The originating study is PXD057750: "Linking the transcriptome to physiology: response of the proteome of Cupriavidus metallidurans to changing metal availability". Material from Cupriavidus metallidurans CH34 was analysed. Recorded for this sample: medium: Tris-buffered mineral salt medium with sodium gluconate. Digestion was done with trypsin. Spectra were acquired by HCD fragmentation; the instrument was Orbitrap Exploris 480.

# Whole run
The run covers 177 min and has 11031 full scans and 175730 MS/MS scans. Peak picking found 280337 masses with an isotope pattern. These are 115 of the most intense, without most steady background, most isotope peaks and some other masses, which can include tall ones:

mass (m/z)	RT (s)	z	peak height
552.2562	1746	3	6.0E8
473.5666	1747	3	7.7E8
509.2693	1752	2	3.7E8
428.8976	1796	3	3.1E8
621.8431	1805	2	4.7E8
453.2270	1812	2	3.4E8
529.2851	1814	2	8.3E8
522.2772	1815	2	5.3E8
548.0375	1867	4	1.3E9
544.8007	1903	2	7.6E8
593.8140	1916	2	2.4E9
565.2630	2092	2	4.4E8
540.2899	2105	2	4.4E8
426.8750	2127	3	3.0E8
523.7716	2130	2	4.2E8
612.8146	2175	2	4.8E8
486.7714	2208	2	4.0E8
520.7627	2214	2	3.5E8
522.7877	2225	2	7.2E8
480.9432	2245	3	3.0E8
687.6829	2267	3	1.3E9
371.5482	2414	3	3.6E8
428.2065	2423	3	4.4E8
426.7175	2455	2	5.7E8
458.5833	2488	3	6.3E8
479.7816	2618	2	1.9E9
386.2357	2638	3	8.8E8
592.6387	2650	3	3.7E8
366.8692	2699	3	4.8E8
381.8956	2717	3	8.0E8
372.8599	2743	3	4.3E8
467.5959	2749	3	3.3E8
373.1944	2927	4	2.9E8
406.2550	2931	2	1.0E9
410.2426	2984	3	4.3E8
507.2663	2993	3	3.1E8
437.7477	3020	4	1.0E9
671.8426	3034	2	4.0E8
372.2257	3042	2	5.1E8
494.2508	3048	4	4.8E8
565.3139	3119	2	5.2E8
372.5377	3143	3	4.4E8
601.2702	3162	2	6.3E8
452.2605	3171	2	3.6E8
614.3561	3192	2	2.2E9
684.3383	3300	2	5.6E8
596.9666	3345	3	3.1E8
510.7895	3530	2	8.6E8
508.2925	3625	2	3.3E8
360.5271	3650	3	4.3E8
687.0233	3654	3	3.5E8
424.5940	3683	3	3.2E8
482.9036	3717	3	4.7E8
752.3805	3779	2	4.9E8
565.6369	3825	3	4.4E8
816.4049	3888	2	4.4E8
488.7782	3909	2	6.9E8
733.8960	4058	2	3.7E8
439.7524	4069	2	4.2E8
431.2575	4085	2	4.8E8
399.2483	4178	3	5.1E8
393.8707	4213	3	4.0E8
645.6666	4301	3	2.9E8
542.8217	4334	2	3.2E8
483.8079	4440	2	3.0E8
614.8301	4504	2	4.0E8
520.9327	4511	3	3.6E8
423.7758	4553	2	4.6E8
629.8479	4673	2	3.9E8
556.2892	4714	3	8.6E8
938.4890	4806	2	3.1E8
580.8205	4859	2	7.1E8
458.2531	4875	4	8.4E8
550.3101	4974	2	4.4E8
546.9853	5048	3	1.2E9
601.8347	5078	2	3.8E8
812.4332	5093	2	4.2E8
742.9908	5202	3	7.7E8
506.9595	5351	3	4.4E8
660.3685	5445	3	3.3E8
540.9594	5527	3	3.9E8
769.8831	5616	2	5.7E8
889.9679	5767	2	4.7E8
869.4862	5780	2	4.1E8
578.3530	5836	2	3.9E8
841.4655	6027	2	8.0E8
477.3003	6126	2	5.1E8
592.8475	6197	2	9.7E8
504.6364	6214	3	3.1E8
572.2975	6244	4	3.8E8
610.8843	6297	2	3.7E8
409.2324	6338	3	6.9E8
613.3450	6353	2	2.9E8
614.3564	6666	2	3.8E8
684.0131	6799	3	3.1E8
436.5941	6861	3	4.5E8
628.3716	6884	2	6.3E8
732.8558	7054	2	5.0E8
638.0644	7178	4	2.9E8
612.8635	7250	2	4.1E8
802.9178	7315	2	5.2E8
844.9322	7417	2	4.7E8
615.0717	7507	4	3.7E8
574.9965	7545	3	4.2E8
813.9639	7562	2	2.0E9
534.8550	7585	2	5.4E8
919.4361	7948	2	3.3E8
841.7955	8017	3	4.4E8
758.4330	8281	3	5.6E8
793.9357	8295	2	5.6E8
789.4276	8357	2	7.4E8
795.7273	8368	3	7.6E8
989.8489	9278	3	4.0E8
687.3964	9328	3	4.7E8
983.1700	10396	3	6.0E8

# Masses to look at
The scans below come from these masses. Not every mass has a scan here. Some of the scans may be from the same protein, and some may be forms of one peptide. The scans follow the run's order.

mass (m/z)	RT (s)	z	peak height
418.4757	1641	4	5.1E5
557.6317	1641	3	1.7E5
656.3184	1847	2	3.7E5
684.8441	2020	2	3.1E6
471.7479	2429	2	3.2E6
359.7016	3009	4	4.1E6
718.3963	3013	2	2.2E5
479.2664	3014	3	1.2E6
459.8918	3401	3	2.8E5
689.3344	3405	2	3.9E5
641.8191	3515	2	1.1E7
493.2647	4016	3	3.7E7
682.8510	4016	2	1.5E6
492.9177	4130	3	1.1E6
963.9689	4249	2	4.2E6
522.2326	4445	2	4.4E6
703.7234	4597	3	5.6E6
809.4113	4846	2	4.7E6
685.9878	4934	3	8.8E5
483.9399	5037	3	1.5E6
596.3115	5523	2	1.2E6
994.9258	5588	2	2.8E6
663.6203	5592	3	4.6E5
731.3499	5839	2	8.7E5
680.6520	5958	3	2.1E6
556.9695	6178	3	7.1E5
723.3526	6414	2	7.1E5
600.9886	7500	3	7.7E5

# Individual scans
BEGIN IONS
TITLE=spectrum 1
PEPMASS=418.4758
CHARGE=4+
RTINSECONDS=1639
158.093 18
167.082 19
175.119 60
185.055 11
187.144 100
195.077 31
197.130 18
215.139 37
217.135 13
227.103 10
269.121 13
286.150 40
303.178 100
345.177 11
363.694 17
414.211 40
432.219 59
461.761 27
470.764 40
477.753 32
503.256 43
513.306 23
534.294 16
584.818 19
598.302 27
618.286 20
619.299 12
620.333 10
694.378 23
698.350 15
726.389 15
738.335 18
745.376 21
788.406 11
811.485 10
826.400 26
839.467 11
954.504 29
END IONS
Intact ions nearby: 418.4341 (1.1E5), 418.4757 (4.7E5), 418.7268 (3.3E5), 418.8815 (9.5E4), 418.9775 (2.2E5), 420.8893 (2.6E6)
Peak assignments: 303.178 = y2+ | 187.144 = a2+ | 175.119 = y1+ | 432.219 = y3+ | 503.256 = y4+ | 286.150 = y2-NH3+ | 414.211 = y3-H2O+ | 470.764 = b8++ | 215.139 = b2+ | 461.761 = b8-H2O++ | 618.286 = y5+ | 584.818 = b10++ | 197.130 = b2-H2O+ | 158.093 = y1-NH3+ | 620.333 = b11++
Interpretation: TLKQERPSLDAEQR
Confidence: secure

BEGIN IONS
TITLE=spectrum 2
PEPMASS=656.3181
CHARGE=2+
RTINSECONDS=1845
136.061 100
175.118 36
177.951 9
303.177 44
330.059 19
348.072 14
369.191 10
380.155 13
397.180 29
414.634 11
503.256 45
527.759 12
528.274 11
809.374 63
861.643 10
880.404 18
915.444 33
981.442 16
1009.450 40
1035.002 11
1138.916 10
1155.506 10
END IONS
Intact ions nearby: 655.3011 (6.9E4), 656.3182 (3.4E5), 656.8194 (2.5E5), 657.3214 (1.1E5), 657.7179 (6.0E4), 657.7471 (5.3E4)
Compared with scan 1, the neutral mass is about 359.25 Da lighter. Recurring here: scan 1's y1+, y2+ and y4+.
Peak assignments: 809.374 = b7+ | 503.256 = y4+ | 303.177 = y2+ | 1009.450 = b9+ | 175.118 = y1+ | 915.444 = y8+ | 397.180 = b3+ | 880.404 = b8+ | 380.155 = b3-NH3+ | 527.759 = y9-NH3++ | 369.191 = a3+
Interpretation: [Gln->pyro-Glu]-QERPSLDAEQR
Confidence: secure

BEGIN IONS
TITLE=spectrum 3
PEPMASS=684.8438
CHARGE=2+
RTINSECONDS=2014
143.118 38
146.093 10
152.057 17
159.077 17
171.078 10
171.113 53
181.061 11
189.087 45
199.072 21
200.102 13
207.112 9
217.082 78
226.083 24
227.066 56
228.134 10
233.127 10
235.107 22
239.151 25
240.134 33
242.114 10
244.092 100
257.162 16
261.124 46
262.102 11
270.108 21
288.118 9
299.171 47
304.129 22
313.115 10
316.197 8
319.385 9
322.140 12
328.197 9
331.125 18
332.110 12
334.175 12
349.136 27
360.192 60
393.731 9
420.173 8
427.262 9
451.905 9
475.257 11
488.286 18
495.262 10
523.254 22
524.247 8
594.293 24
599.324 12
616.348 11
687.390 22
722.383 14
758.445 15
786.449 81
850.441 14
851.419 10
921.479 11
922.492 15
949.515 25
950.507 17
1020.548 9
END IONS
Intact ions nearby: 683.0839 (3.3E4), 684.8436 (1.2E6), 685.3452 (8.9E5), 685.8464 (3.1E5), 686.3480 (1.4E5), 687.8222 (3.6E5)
Peak assignments: 244.092 = y2-H2O+ | 786.449 = b7+ | 360.192 = internal PYV | 171.113 = b2+ | 299.171 = b3+ | 143.118 = a2+ | 349.136 = y3+ | 949.515 = b8+ | 594.293 = internal PYVYA | 687.390 = b6+ | 304.129 = internal YAS-H2O | 523.254 = internal PYVY | 270.108 = internal ASE-H2O | 488.286 = internal KPYV | 331.125 = y3-H2O+ | 332.110 = y3-NH3+ | 322.140 = internal YAS | 334.175 = internal VYA | 262.102 = y2+ | 475.257 = b8++ | 1020.548 = b9+ | 393.731 = b7++ | 288.118 = internal ASE | 427.262 = b4+ | 328.197 = internal AQK | 420.173 = y4+
Interpretation: VAQKPYVYASEN
Confidence: secure

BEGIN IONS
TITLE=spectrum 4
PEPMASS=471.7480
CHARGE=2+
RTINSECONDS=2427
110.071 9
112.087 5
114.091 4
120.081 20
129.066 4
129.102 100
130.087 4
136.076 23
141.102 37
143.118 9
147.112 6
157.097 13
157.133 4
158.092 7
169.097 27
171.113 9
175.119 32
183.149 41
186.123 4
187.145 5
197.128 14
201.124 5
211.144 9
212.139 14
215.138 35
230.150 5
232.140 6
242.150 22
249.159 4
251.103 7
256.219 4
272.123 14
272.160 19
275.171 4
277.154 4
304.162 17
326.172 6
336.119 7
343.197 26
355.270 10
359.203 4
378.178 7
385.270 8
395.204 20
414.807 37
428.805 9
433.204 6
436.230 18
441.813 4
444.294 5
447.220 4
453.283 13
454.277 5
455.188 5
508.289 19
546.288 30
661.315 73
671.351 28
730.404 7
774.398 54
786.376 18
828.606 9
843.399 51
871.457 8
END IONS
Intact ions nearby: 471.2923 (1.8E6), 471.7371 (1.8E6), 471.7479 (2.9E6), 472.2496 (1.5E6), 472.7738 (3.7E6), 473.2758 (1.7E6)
Peak assignments: 661.315 = y5+ | 774.398 = y6+ | 141.102 = a2+ | 175.119 = y1+ | 546.288 = y4+ | 169.097 = b2+ | 436.230 = y7++ | 304.162 = y2+ | 871.457 = y7+ | 158.092 = y1-NH3+ | 433.204 = y3+ | 326.172 = internal PID | 112.087 = immonium R-NH3
Interpretation: APIDLEER
Confidence: secure
Probably mixed in: VGDYLYGR/2 at m/z 471.74, with 157.097 = b2+ | 232.140 = y2+ | 272.123 = b3+ | 395.204 = y3+ | 508.289 = y4+ | 671.351 = y5+ | 786.376 = y6+ | 843.399 = y7+

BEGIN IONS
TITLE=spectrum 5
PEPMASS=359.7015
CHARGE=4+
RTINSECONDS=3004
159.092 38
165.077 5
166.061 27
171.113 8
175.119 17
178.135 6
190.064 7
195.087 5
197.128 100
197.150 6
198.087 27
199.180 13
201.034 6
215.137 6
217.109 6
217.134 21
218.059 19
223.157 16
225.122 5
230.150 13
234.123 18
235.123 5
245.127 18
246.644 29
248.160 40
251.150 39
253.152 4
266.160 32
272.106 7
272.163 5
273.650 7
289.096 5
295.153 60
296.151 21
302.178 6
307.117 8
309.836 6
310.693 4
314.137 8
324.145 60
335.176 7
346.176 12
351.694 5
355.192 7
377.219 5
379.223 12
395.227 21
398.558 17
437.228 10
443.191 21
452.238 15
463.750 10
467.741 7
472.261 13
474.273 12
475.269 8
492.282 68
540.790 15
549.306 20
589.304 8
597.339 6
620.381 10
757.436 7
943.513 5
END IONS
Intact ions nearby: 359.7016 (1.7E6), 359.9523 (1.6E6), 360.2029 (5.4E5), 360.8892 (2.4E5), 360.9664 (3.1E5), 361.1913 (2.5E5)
Peak assignments: 492.282 = y4+ | 248.160 = y2+ | 159.092 = immonium W | 246.644 = y4++ | 395.227 = y3+ | 398.558 = y9+++ | 452.238 = internal WHK | 540.790 = y8++ | 472.261 = y7++ | 230.150 = y2-H2O+ | 346.176 = internal PFT | 474.273 = y4-H2O+ | 379.223 = y6++ | 463.750 = b7-H2O++ | 437.228 = internal LHW | 620.381 = y5+ | 589.304 = internal HWHK | 475.269 = b4-H2O+ | 757.436 = y6+ | 215.137 = a2+ | 302.178 = y5-NH3++ | 597.339 = y9++ | 377.219 = y3-H2O+ | 225.122 = b2-H2O+ | 943.513 = y7+ | 253.152 = y6+++ | 310.693 = y5++
Interpretation: ELLHWHKPFTK
Confidence: secure

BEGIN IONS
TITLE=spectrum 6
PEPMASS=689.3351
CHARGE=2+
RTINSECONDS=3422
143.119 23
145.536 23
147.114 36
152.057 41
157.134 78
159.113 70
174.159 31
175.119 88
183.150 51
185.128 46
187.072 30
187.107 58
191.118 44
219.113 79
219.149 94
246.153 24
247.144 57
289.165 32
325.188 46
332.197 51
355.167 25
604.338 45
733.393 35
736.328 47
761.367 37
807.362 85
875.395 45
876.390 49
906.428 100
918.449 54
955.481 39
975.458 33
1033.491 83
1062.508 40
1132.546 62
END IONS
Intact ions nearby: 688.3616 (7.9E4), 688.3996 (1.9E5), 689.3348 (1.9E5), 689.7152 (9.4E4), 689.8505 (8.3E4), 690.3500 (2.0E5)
Peak assignments: 906.428 = y8+ | 175.119 = y1+ | 807.362 = y7+ | 159.113 = a2+ | 187.107 = b2+ | 736.328 = y6+ | 1062.508 = y10+ | 355.167 = b4-H2O+ | 246.153 = y2+
Interpretation: SVEGVVAMQAC[Carbamidomethyl]AR
Confidence: secure

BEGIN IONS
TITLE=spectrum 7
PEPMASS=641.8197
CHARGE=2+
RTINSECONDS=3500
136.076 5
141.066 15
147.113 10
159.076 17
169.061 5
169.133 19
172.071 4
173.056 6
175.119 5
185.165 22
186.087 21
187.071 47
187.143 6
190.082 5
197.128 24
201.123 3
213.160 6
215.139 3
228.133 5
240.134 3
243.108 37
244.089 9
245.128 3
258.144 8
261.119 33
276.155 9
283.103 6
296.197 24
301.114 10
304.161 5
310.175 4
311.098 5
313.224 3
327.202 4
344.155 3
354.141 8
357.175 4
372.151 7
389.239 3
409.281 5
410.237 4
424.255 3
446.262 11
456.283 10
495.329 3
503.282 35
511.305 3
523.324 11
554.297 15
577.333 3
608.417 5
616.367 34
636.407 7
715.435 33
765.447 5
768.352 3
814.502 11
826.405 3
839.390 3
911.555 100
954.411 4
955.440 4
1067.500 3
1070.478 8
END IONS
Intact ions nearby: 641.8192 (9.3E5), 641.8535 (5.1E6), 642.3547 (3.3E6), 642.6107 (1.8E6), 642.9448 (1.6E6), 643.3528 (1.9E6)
Peak assignments: 185.165 = a2+ | 554.297 = y4+ | 147.113 = y1+ | 1070.478 = y9+ | 213.160 = b2+ | 136.076 = immonium Y | 310.175 = y2+
Interpretation: VLDESNAPFYK
Confidence: probable
Probably mixed in: ADGQPVVIGGIEK/2 at m/z 641.85, with 187.071 = b2+ | 276.155 = y2+ | 372.151 = b4+ | 389.239 = y3+ | 446.262 = y4+ | 503.282 = y5+ | 616.367 = y6+ | 715.435 = y7+ | 814.502 = y8+ | 911.555 = y9+

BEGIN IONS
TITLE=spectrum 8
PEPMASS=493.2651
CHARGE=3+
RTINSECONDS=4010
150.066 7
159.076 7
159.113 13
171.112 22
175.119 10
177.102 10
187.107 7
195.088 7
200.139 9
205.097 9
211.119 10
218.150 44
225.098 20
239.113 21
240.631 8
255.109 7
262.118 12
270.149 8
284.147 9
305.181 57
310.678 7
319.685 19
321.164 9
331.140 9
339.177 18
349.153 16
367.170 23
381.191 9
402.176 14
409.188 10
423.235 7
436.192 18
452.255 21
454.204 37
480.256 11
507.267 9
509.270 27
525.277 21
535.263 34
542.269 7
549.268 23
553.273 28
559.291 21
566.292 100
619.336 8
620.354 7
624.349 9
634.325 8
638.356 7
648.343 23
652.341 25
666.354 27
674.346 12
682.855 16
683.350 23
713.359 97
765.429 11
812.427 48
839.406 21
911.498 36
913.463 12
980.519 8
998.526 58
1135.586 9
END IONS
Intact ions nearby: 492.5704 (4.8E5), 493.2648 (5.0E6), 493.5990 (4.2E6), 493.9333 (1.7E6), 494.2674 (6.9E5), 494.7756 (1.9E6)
Peak assignments: 566.292 = y6+ | 713.359 = y7+ | 998.526 = y10+ | 305.181 = y3+ | 812.427 = y8+ | 218.150 = y2+ | 911.498 = y9+ | 509.270 = y5+ | 666.354 = b7+ | 683.350 = y14++ isotope | 367.170 = internal GATH | 648.343 = b7-H2O+ | 171.112 = b2+ | 239.113 = internal TH | 559.291 = y11-H2O++ | 225.098 = internal HS | 682.855 = y14++ | 159.113 = internal SV-CO | 262.118 = internal FGG | 765.429 = b8+ | 480.256 = b5+ | 177.102 = internal FG-CO | 211.119 = internal TH-CO | 409.188 = internal FGGF | 200.139 = y2-H2O+ | 205.097 = internal FG | 284.147 = b6++ | 1135.586 = y11+ | 980.519 = y10-H2O+ | 240.631 = b5++ | 159.076 = internal SA | 187.107 = internal SV | 638.356 = a7+ | 423.235 = internal HSVV
Interpretation: IGATHSVVFGGFSAK
Confidence: secure

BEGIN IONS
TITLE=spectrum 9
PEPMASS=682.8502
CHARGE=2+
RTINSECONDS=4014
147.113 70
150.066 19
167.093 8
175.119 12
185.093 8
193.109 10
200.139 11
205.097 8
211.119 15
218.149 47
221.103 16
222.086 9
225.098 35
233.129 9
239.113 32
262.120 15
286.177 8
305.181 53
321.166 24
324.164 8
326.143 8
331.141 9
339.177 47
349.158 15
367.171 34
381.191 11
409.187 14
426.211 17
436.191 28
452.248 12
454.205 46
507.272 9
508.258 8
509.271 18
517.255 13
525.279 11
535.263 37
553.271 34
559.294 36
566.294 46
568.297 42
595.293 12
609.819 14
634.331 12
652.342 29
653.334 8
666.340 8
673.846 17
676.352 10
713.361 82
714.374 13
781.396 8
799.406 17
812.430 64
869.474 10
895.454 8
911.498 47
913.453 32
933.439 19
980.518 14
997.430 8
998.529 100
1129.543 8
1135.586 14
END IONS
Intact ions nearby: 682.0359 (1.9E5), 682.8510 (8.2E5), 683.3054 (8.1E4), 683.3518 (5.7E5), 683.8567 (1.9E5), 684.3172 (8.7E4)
Compared with scan 8, the neutral mass is about 113.09 Da lighter. The two peak together, so the shorter may have broken off the longer in the ion source. The peaks in common include scan 8's y3+, y5+, y6+, y7+, y8+, y9+, y10+ and y11+. Shifted by that mass: that scan's b5+ to 367.171 (b4+ here), b7+ to 553.271 (b6+ here), b8+ to 652.342 (b7+ here).
Peak assignments: 998.529 = y10+ | 713.361 = y7+ | 147.113 = y1+ | 812.430 = y8+ | 305.181 = y3+ | 911.498 = y9+ | 339.177 = a4+ | 218.149 = y2+ | 566.294 = y6+ | 454.205 = b5+ | 568.297 = y11++ | 535.263 = b6-H2O+ | 559.294 = y11-H2O++ | 225.098 = internal HS | 367.171 = b4+ | 553.271 = b6+ | 239.113 = internal TH | 913.453 = b10+ | 652.342 = b7+ | 436.191 = b5-H2O+ | 509.271 = y5+ | 426.211 = a5+ | 799.406 = b8+ | 673.846 = parent-H2O++ | 221.103 = internal TH-H2O | 349.158 = b4-H2O+ | 262.120 = internal FGG | 211.119 = internal TH-CO | 609.819 = y12-H2O++ | 1135.586 = y11+ | 980.518 = y10-H2O+ | 409.187 = internal FGGF | 634.331 = b7-H2O+ | 452.248 = y4+ | 525.279 = a6+ | 200.139 = y2-H2O+ | 286.177 = internal SVV | 781.396 = b8-H2O+ | 324.164 = internal HSV | 205.097 = internal FG | 1129.543 = b12-H2O+ | 326.143 = internal THS
Interpretation: GATHSVVFGGFSAK
Confidence: secure

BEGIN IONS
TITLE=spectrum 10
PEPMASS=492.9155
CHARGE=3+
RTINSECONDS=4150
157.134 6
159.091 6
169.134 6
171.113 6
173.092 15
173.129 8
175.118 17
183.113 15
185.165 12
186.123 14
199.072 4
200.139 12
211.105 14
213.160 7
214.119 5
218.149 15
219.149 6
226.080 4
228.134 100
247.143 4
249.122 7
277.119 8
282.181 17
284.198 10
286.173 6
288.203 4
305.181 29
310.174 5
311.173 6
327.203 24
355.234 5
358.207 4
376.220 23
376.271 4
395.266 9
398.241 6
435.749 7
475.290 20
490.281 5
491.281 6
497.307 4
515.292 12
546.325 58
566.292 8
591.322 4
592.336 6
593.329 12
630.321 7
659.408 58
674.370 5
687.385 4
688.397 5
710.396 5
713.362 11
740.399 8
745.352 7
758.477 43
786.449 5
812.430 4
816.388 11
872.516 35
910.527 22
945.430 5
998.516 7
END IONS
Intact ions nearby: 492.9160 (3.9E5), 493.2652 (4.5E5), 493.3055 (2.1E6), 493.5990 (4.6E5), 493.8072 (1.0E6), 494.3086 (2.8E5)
Peak assignments: 175.118 = y1+ | 173.092 = b2+ | 515.292 = y5+ | 816.388 = y8+ | 630.321 = y6+ | 745.352 = y7+ | 286.173 = b3+ | 945.430 = y9+ | 358.207 = y3-NH3+
Interpretation: TAIVFEADDGT[Dehydrated]VTR
Confidence: outside chance
Other contenders: TAIVFEADDGTVT[Dehydrated]R, outside chance

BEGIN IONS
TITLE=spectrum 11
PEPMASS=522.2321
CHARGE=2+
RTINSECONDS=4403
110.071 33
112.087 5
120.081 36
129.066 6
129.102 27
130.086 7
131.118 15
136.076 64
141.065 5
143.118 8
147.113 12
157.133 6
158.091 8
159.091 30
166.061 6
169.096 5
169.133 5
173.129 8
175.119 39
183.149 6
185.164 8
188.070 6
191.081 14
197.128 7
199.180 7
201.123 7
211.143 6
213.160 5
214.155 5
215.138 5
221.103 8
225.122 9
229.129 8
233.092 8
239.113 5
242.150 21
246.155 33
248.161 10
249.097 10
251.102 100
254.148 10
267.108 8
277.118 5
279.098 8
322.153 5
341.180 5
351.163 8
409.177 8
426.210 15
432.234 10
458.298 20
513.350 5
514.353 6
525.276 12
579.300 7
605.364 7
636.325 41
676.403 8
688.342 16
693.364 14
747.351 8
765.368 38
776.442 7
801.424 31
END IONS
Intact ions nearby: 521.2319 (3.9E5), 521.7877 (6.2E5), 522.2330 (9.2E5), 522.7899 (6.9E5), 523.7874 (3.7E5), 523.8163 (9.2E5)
Peak assignments: 251.102 = a2+ | 136.076 = immonium Y | 636.325 = y5+ | 175.119 = y1+ | 765.368 = y6+ | 120.081 = immonium F | 246.155 = y2+ | 159.091 = immonium W | 432.234 = y3+ | 229.129 = y2-NH3+ | 279.098 = b2+ | 158.091 = y1-NH3+ | 747.351 = y6-H2O+ | 579.300 = y4+ | 112.087 = immonium R-NH3
Interpretation: DYEGFWAR
Confidence: secure

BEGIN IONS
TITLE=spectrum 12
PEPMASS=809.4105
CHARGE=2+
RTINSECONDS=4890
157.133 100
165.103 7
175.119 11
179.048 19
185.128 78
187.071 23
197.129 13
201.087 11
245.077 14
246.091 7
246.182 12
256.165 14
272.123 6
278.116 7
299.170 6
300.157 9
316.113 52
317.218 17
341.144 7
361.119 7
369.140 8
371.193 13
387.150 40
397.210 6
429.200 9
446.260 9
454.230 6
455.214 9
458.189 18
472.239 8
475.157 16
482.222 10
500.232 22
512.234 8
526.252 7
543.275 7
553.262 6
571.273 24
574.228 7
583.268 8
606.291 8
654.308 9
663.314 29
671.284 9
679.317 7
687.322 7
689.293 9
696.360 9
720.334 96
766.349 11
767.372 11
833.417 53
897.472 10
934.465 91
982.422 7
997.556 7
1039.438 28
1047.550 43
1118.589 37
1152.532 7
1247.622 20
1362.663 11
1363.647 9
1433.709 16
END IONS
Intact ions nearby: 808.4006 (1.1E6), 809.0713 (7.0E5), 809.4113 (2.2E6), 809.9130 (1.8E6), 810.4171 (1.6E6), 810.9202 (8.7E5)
Peak assignments: 157.133 = a2+ | 720.334 = y7+ | 934.465 = y9+ | 185.128 = b2+ | 833.417 = y8+ | 316.113 = internal ADE | 1047.550 = y10+ | 387.150 = internal ADEA | 1118.589 = y11+ | 663.314 = y6+ | 571.273 = b6+ | 187.071 = internal AD | 500.232 = b5+ | 1247.622 = y12+ | 317.218 = y3+ | 1433.709 = y14+ | 256.165 = b3+ | 245.077 = internal DE | 371.193 = b4+ | 246.182 = y2+ | 201.087 = internal EA | 1362.663 = y13+ | 482.222 = b5-H2O+ | 300.157 = internal IAD | 429.200 = internal IADE | 446.260 = y4+ | 472.239 = a5+ | 606.291 = y5+ | 543.275 = a6+ | 361.119 = internal C[Carbamidomethyl]EA | 553.262 = b6-H2O+
Interpretation: AIADEALTLGGC[Carbamidomethyl]EAVK
Confidence: secure

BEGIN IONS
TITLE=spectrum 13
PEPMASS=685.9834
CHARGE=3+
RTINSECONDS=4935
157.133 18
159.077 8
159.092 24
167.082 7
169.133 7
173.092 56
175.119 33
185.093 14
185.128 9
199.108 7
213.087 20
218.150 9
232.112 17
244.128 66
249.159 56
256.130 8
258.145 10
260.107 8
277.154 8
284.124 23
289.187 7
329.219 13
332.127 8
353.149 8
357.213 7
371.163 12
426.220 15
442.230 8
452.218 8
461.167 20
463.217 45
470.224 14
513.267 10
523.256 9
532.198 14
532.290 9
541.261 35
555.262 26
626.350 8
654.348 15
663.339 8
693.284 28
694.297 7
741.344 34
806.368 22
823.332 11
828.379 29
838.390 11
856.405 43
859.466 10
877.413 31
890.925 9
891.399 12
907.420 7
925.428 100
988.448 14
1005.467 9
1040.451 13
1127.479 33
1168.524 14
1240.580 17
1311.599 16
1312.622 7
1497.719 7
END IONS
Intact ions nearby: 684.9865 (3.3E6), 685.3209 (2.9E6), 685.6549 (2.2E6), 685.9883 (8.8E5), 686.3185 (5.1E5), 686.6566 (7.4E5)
Peak assignments: 244.128 = b3+ | 173.092 = b2+ | 877.413 = y8+ | 693.284 = y6+ | 806.368 = y7+ | 461.167 = internal PSM[Oxidation]E | 988.448 = y9-NH3+ | 1168.524 = y10+ | 329.219 = a4+ | 218.150 = y2+ | 1005.467 = y9+ | 332.127 = internal PSM[Oxidation] | 357.213 = b4+ | 289.187 = y3+
Interpretation: TAAIPSM[Oxidation]EAYQALC[Carbamidomethyl]DEAAK
Confidence: secure

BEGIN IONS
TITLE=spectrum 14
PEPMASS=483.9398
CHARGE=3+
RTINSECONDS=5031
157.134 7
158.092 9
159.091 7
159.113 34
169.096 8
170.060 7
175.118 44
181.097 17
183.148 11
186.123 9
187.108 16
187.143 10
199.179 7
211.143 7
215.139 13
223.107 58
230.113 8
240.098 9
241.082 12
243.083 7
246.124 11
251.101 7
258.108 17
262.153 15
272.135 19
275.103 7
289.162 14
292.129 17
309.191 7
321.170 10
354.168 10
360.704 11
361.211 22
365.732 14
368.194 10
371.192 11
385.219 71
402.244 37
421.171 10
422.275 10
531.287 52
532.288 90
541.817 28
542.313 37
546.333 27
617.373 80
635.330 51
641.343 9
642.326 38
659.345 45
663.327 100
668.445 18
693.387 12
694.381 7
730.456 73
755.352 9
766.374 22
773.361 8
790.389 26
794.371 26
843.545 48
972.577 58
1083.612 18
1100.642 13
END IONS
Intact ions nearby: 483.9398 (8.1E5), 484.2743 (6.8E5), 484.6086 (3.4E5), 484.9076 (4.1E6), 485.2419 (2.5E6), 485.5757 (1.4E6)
Peak assignments: 617.373 = y5+ | 730.456 = y6+ | 972.577 = y8+ | 843.545 = y7+ | 175.118 = y1+ | 542.313 = y9-NH3++ | 159.113 = a2+ | 541.817 = y9-H2O++ | 546.333 = y4+ | 1083.612 = y9-NH3+ | 187.108 = b2+ | 262.153 = y2+ | 365.732 = y6++ | 1100.642 = y9+ | 371.192 = internal QEL | 422.275 = y7++ | 421.171 = internal YQE | 158.092 = y1-NH3+ | 169.096 = b2-H2O+ | 309.191 = y5++
Interpretation: VSYQELLAK[Carbamidomethyl]VSR
Confidence: favoured

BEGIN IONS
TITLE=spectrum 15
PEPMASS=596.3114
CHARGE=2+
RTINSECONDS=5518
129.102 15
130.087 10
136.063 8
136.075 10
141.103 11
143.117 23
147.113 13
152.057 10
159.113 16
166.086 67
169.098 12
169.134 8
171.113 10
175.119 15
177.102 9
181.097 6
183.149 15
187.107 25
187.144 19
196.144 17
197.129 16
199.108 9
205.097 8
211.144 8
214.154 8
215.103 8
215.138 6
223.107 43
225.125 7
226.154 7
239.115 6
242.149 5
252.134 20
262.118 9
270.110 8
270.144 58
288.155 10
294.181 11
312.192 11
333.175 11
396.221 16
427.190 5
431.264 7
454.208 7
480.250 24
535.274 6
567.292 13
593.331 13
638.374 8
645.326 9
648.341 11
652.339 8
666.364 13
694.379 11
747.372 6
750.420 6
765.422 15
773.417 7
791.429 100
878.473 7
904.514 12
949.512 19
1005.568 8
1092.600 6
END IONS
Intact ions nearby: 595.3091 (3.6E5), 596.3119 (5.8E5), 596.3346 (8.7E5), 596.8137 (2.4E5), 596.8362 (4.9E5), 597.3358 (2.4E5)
Compared with scan 8, the neutral mass is about 286.17 Da lighter. Recurring here: that scan's b2+, b5+, b7+ and b8+. Shifted by that mass: that scan's y5+ to 223.107 (y2+ here), y7+ to 427.190 (y4+ here).
Peak assignments: 166.086 = y1+ | 223.107 = y2+ | 480.250 = b5+ | 143.117 = a2+ | 765.422 = b8+ | 666.364 = b7+ | 567.292 = b6+ | 648.341 = b7-H2O+ | 171.113 = b2+ | 262.118 = y3-H2O+ | 205.097 = y2-H2O+ | 214.154 = a3+ | 242.149 = b3+ | 427.190 = y4+
Interpretation: IGATHSVVFGGF
Confidence: secure

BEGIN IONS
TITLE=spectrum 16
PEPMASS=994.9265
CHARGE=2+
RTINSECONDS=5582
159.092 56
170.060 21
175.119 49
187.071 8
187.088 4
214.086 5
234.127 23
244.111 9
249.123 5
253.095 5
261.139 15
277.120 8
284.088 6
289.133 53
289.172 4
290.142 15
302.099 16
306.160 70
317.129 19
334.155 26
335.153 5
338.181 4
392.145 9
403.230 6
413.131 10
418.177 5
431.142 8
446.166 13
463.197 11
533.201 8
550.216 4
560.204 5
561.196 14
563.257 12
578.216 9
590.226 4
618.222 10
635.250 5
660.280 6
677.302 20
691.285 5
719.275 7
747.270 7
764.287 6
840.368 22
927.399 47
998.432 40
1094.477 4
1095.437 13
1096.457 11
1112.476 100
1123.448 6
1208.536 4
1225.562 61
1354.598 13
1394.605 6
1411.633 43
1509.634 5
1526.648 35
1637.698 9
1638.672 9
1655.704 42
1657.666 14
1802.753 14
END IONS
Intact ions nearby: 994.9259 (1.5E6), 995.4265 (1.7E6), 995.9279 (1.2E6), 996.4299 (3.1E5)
Peak assignments: 1112.476 = y9+ | 306.160 = a2+ | 1225.562 = y10+ | 159.092 = immonium W | 175.119 = y1+ | 927.399 = y7+ | 1411.633 = y12+ | 1655.704 = y14+ | 998.432 = y8+ | 1526.648 = y13+ | 334.155 = b2+ | 840.368 = y6+ | 677.302 = y5+ | 302.099 = internal EDG | 290.142 = y2+ | 1802.753 = y15+ | 1095.437 = y9-NH3+ | 1354.598 = y11+ | 563.257 = y4+ | 463.197 = b3+ | 392.145 = internal FED | 1638.672 = y14-NH3+ | 1637.698 = y14-H2O+ | 578.216 = b4+ | 187.071 = internal GE | 431.142 = internal EDGE | 403.230 = y3+ | 1394.605 = y12-NH3+ | 284.088 = internal EDG-H2O | 660.280 = y5-NH3+ | 764.287 = b6+ | 1509.634 = y13-NH3+ | 635.250 = b5+ | 560.204 = b4-H2O+ | 1208.536 = y10-NH3+ | 1094.477 = y9-H2O+
Interpretation: WFEDGEINASYNC[Carbamidomethyl]LDR
Confidence: secure

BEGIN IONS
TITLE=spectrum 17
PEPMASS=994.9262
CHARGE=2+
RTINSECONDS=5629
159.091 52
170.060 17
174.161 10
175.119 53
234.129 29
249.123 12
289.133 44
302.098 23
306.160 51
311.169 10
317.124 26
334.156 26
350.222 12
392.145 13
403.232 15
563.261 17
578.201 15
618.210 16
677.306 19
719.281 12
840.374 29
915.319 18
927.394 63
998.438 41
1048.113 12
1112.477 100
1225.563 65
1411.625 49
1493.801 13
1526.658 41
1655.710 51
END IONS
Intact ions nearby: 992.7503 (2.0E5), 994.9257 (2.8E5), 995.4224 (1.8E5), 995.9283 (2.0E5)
The same precursor as scan 16. The peaks in common include that scan's y6+, y7+, y8+, y9+, y10+, y12+, y13+ and y14+.
Peak assignments: 1112.477 = y9+ | 1225.563 = y10+ | 927.394 = y7+ | 175.119 = y1+ | 159.091 = immonium W | 306.160 = a2+ | 1655.710 = y14+ | 1411.625 = y12+ | 998.438 = y8+ | 1526.658 = y13+ | 840.374 = y6+ | 334.156 = b2+ | 302.098 = internal EDG | 677.306 = y5+ | 563.261 = y4+ | 403.232 = y3+ | 392.145 = internal FED
Interpretation: WFEDGEINASYNC[Carbamidomethyl]LDR
Confidence: secure

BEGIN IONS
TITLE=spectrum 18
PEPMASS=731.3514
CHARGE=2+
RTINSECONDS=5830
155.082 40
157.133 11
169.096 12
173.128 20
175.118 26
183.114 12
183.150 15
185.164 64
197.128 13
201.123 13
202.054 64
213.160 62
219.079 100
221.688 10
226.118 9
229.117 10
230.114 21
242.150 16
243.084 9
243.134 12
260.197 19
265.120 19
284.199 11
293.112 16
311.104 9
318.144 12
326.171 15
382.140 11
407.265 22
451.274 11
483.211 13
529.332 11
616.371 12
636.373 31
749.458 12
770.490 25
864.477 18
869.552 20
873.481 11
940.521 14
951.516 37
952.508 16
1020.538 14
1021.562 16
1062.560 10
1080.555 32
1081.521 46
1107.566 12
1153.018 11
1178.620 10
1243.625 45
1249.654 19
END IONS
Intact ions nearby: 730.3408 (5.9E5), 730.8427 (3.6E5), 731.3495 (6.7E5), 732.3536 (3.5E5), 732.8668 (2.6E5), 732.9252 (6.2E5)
Peak assignments: 219.079 = b2+ | 1243.625 = y10+ | 155.082 = b2-CH4SO+ | 951.516 = y8+ | 1080.555 = y9+ | 636.373 = y5+ | 407.265 = y3+ | 260.197 = y2+ | 864.477 = y7+ | 318.144 = b3-CH4SO+ | 749.458 = y6+ | 382.140 = b3+ | 1062.560 = y9-H2O+
Interpretation: AM[Oxidation]YESDITQFLK
Confidence: secure

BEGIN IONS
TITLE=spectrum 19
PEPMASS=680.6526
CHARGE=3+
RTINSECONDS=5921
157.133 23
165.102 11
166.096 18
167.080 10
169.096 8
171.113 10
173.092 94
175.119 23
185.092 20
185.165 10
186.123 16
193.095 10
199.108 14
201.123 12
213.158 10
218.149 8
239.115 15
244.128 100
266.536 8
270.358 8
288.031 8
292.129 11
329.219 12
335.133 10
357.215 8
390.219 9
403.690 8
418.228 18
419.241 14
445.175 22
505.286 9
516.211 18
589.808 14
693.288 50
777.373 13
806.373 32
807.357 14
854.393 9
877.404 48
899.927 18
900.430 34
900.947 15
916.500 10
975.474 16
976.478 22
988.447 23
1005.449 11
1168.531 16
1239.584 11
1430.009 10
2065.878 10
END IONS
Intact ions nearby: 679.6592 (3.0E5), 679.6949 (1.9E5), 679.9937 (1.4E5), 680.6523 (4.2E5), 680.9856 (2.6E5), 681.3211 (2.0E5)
Against scan 13, the neutral mass is about 15.99 Da lighter. Recurring here: that scan's b3+, b4+, y2+, y6+, y7+, y8+, y9+ and y10+.
Peak assignments: 244.128 = b3+ | 173.092 = b2+ | 693.288 = y6+ | 877.404 = y8+ | 806.373 = y7+ | 988.447 = y9-NH3+ | 445.175 = internal PSME | 185.092 = internal PS | 418.228 = y4+ | 516.211 = internal PSMEA | 1168.531 = y10+ | 329.219 = a4+ | 201.123 = y2-NH3+ | 1239.584 = y11+ | 1005.449 = y9+ | 292.129 = internal YQ | 167.080 = internal PS-H2O | 854.393 = b9-H2O+ | 403.690 = y7++ | 357.215 = b4+ | 218.149 = y2+
Interpretation: TAAIPSMEAYQALC[Carbamidomethyl]DEAAK
Confidence: secure

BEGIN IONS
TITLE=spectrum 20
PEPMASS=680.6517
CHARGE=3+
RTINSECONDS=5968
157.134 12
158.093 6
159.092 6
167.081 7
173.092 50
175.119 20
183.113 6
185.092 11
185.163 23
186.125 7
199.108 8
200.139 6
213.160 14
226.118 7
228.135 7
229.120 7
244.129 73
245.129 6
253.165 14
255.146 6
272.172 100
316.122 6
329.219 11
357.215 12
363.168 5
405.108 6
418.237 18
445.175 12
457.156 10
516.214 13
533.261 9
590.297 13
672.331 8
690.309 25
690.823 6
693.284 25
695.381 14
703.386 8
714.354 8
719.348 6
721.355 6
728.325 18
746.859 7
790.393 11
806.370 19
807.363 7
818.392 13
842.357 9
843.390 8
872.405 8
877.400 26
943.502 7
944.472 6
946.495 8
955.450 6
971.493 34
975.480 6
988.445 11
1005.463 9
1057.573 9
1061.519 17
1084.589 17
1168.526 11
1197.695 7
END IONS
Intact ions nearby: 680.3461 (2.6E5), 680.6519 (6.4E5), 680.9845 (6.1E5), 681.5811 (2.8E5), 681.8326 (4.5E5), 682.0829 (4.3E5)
Same precursor as scan 19. The peaks in common include that scan's b3+, b4+, y4+, y6+, y7+, y8+, y9+ and y10+.
Peak assignments: 244.129 = b3+ | 173.092 = b2+ | 877.400 = y8+ | 693.284 = y6+ | 806.370 = y7+ | 418.237 = y4+ | 516.214 = internal PSMEA | 445.175 = internal PSME | 357.215 = b4+ | 329.219 = a4+ | 1168.526 = y10+ | 988.445 = y9-NH3+ | 533.261 = y5+ | 842.357 = y15++ | 1005.463 = y9+ | 672.331 = b7+ | 872.405 = b9+ | 226.118 = b3-H2O+ | 405.108 = internal C[Carbamidomethyl]DE | 200.139 = y2-H2O+ | 363.168 = internal AYQ
Interpretation: TAAIPSMEAYQALC[Carbamidomethyl]DEAAK
Confidence: secure

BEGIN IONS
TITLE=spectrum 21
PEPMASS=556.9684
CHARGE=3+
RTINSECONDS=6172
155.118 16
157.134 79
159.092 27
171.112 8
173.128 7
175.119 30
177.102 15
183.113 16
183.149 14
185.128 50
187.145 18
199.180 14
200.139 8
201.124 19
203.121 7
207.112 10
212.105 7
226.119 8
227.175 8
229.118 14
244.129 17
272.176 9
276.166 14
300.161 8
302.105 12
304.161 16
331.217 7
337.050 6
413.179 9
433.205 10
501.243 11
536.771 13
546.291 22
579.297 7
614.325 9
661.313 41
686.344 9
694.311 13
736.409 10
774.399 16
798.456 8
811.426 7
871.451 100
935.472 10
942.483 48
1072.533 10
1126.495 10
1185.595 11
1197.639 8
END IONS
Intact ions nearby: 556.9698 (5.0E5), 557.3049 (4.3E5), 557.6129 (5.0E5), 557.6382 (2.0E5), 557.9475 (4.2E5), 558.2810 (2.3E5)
Against scan 4, the neutral mass is about 726.40 Da heavier. Recurring here: scan 4's y1+, y2+, y3+, y4+, y5+, y6+ and y7+.
Peak assignments: 871.451 = y7+ | 157.134 = a2+ | 185.128 = b2+ | 942.483 = y8+ | 661.313 = y5+ | 175.119 = y1+ | 159.092 = immonium W | 546.291 = y4+ | 201.124 = internal ID-CO | 244.129 = internal DK | 304.161 = y2+ | 774.399 = y6+ | 229.118 = internal ID | 199.180 = internal LL-CO | 1185.595 = y10+ | 501.243 = internal WDKA | 433.205 = y3+ | 686.344 = y11++ | 200.139 = internal KA | 227.175 = internal LL | 798.456 = b7+
Interpretation: ALLWDKAPIDLEER
Confidence: secure

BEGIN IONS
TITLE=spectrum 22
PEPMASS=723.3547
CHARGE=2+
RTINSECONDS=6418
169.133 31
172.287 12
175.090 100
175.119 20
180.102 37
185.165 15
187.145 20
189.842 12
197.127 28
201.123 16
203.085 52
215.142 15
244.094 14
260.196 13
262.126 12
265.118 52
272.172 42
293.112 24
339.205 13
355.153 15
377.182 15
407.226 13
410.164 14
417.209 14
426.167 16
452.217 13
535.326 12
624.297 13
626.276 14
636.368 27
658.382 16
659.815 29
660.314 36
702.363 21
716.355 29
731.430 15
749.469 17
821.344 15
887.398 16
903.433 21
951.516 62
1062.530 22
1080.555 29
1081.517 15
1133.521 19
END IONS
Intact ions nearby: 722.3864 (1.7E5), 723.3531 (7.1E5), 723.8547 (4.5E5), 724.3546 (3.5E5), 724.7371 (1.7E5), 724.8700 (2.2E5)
Compared with scan 18, this peptide measures about 15.99 Da lighter. Recurring here: scan 18's y2+, y5+, y6+, y8+ and y9+. Shifted by that mass: that scan's b2+ to 203.085.
Peak assignments: 175.090 = a2+ | 951.516 = y8+ | 203.085 = b2+ | 1080.555 = y9+ | 636.368 = y5+ | 1062.530 = y9-H2O+ | 749.469 = y6+ | 377.182 = internal TQF | 260.196 = y2+ | 535.326 = y4+
Interpretation: AMYESDITQFLK
Confidence: secure

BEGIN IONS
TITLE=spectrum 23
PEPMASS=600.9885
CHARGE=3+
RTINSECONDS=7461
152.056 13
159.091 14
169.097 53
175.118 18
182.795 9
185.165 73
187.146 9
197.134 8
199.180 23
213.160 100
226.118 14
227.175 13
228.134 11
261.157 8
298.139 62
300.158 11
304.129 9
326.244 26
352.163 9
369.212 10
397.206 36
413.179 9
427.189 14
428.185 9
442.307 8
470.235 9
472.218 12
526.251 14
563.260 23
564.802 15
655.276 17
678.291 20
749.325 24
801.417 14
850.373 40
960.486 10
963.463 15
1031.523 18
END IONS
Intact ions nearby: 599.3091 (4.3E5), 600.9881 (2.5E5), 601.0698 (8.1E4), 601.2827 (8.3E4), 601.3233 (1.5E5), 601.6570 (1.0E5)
Peak assignments: 213.160 = b2+ | 185.165 = a2+ | 850.373 = y7+ | 749.325 = y6+ | 563.260 = y4+ | 678.291 = y5+ | 175.118 = y1+ | 963.463 = y8+ | 228.134 = internal VGA
Interpretation: LVDVGAVALITADEQMR
Confidence: probable

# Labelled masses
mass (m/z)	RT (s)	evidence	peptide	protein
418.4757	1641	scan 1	TLKQERPSLDAEQR	DUF3460 domain-containing protein (D3DXZ4)
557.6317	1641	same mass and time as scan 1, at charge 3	TLKQERPSLDAEQR	DUF3460 domain-containing protein (D3DXZ4)
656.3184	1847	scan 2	[Gln->pyro-Glu]-QERPSLDAEQR	DUF3460 domain-containing protein (D3DXZ4)
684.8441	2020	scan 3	VAQKPYVYASEN	DUF3460 domain-containing protein (D3DXZ4)
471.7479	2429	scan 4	APIDLEER	DUF3460 domain-containing protein (D3DXZ4)
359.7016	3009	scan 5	ELLHWHKPFTK	acsA
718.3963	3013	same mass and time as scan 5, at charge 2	ELLHWHKPFTK	acsA
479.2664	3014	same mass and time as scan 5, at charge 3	ELLHWHKPFTK	acsA
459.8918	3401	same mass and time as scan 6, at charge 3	SVEGVVAMQAC[Carbamidomethyl]AR	acsA
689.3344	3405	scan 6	SVEGVVAMQAC[Carbamidomethyl]AR	acsA
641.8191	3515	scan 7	VLDESNAPFYK	acsA
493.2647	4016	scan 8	IGATHSVVFGGFSAK	acsA
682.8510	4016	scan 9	GATHSVVFGGFSAK	acsA
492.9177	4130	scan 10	TAIVFEADDGT[Dehydrated]VTR (only a guess)	acsA, if the peptide is right
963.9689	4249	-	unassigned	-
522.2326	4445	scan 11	DYEGFWAR	acsA
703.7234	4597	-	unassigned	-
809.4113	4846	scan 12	AIADEALTLGGC[Carbamidomethyl]EAVK	acsA
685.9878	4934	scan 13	TAAIPSM[Oxidation]EAYQALC[Carbamidomethyl]DEAAK	acsA
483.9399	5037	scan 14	VSYQELLAK[Carbamidomethyl]VSR (uncertain)	acsA, if the peptide is right
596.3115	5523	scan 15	IGATHSVVFGGF	acsA
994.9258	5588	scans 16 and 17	WFEDGEINASYNC[Carbamidomethyl]LDR	acsA
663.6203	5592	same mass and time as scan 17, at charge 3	WFEDGEINASYNC[Carbamidomethyl]LDR	acsA
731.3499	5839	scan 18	AM[Oxidation]YESDITQFLK	DUF3460 domain-containing protein (D3DXZ4)
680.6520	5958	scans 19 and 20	TAAIPSMEAYQALC[Carbamidomethyl]DEAAK	acsA
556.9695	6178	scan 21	ALLWDKAPIDLEER	DUF3460 domain-containing protein (D3DXZ4)
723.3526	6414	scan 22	AMYESDITQFLK	DUF3460 domain-containing protein (D3DXZ4)
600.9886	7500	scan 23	LVDVGAVALITADEQMR	acsA

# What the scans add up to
- Scans 1, 2, 3, 4, 18, 21 and 22: 6 peptides of DUF3460 domain-containing protein (Rmet_6558, D3DXZ4). These scans cover residues 2-27, 31-44 and 52-63 of its 63 residues.
- Scans 5, 6, 7, 8, 9, 11, 12, 13, 15, 16, 17, 19, 20 and 23: 11 peptides of Acetyl-coenzyme A synthetase (acsA, Q1LL27). These scans cover residues 23-49, 53-90, 148-175, 181-197 and 206-221 of its 660 residues. Scans 10 and 14 may belong here too.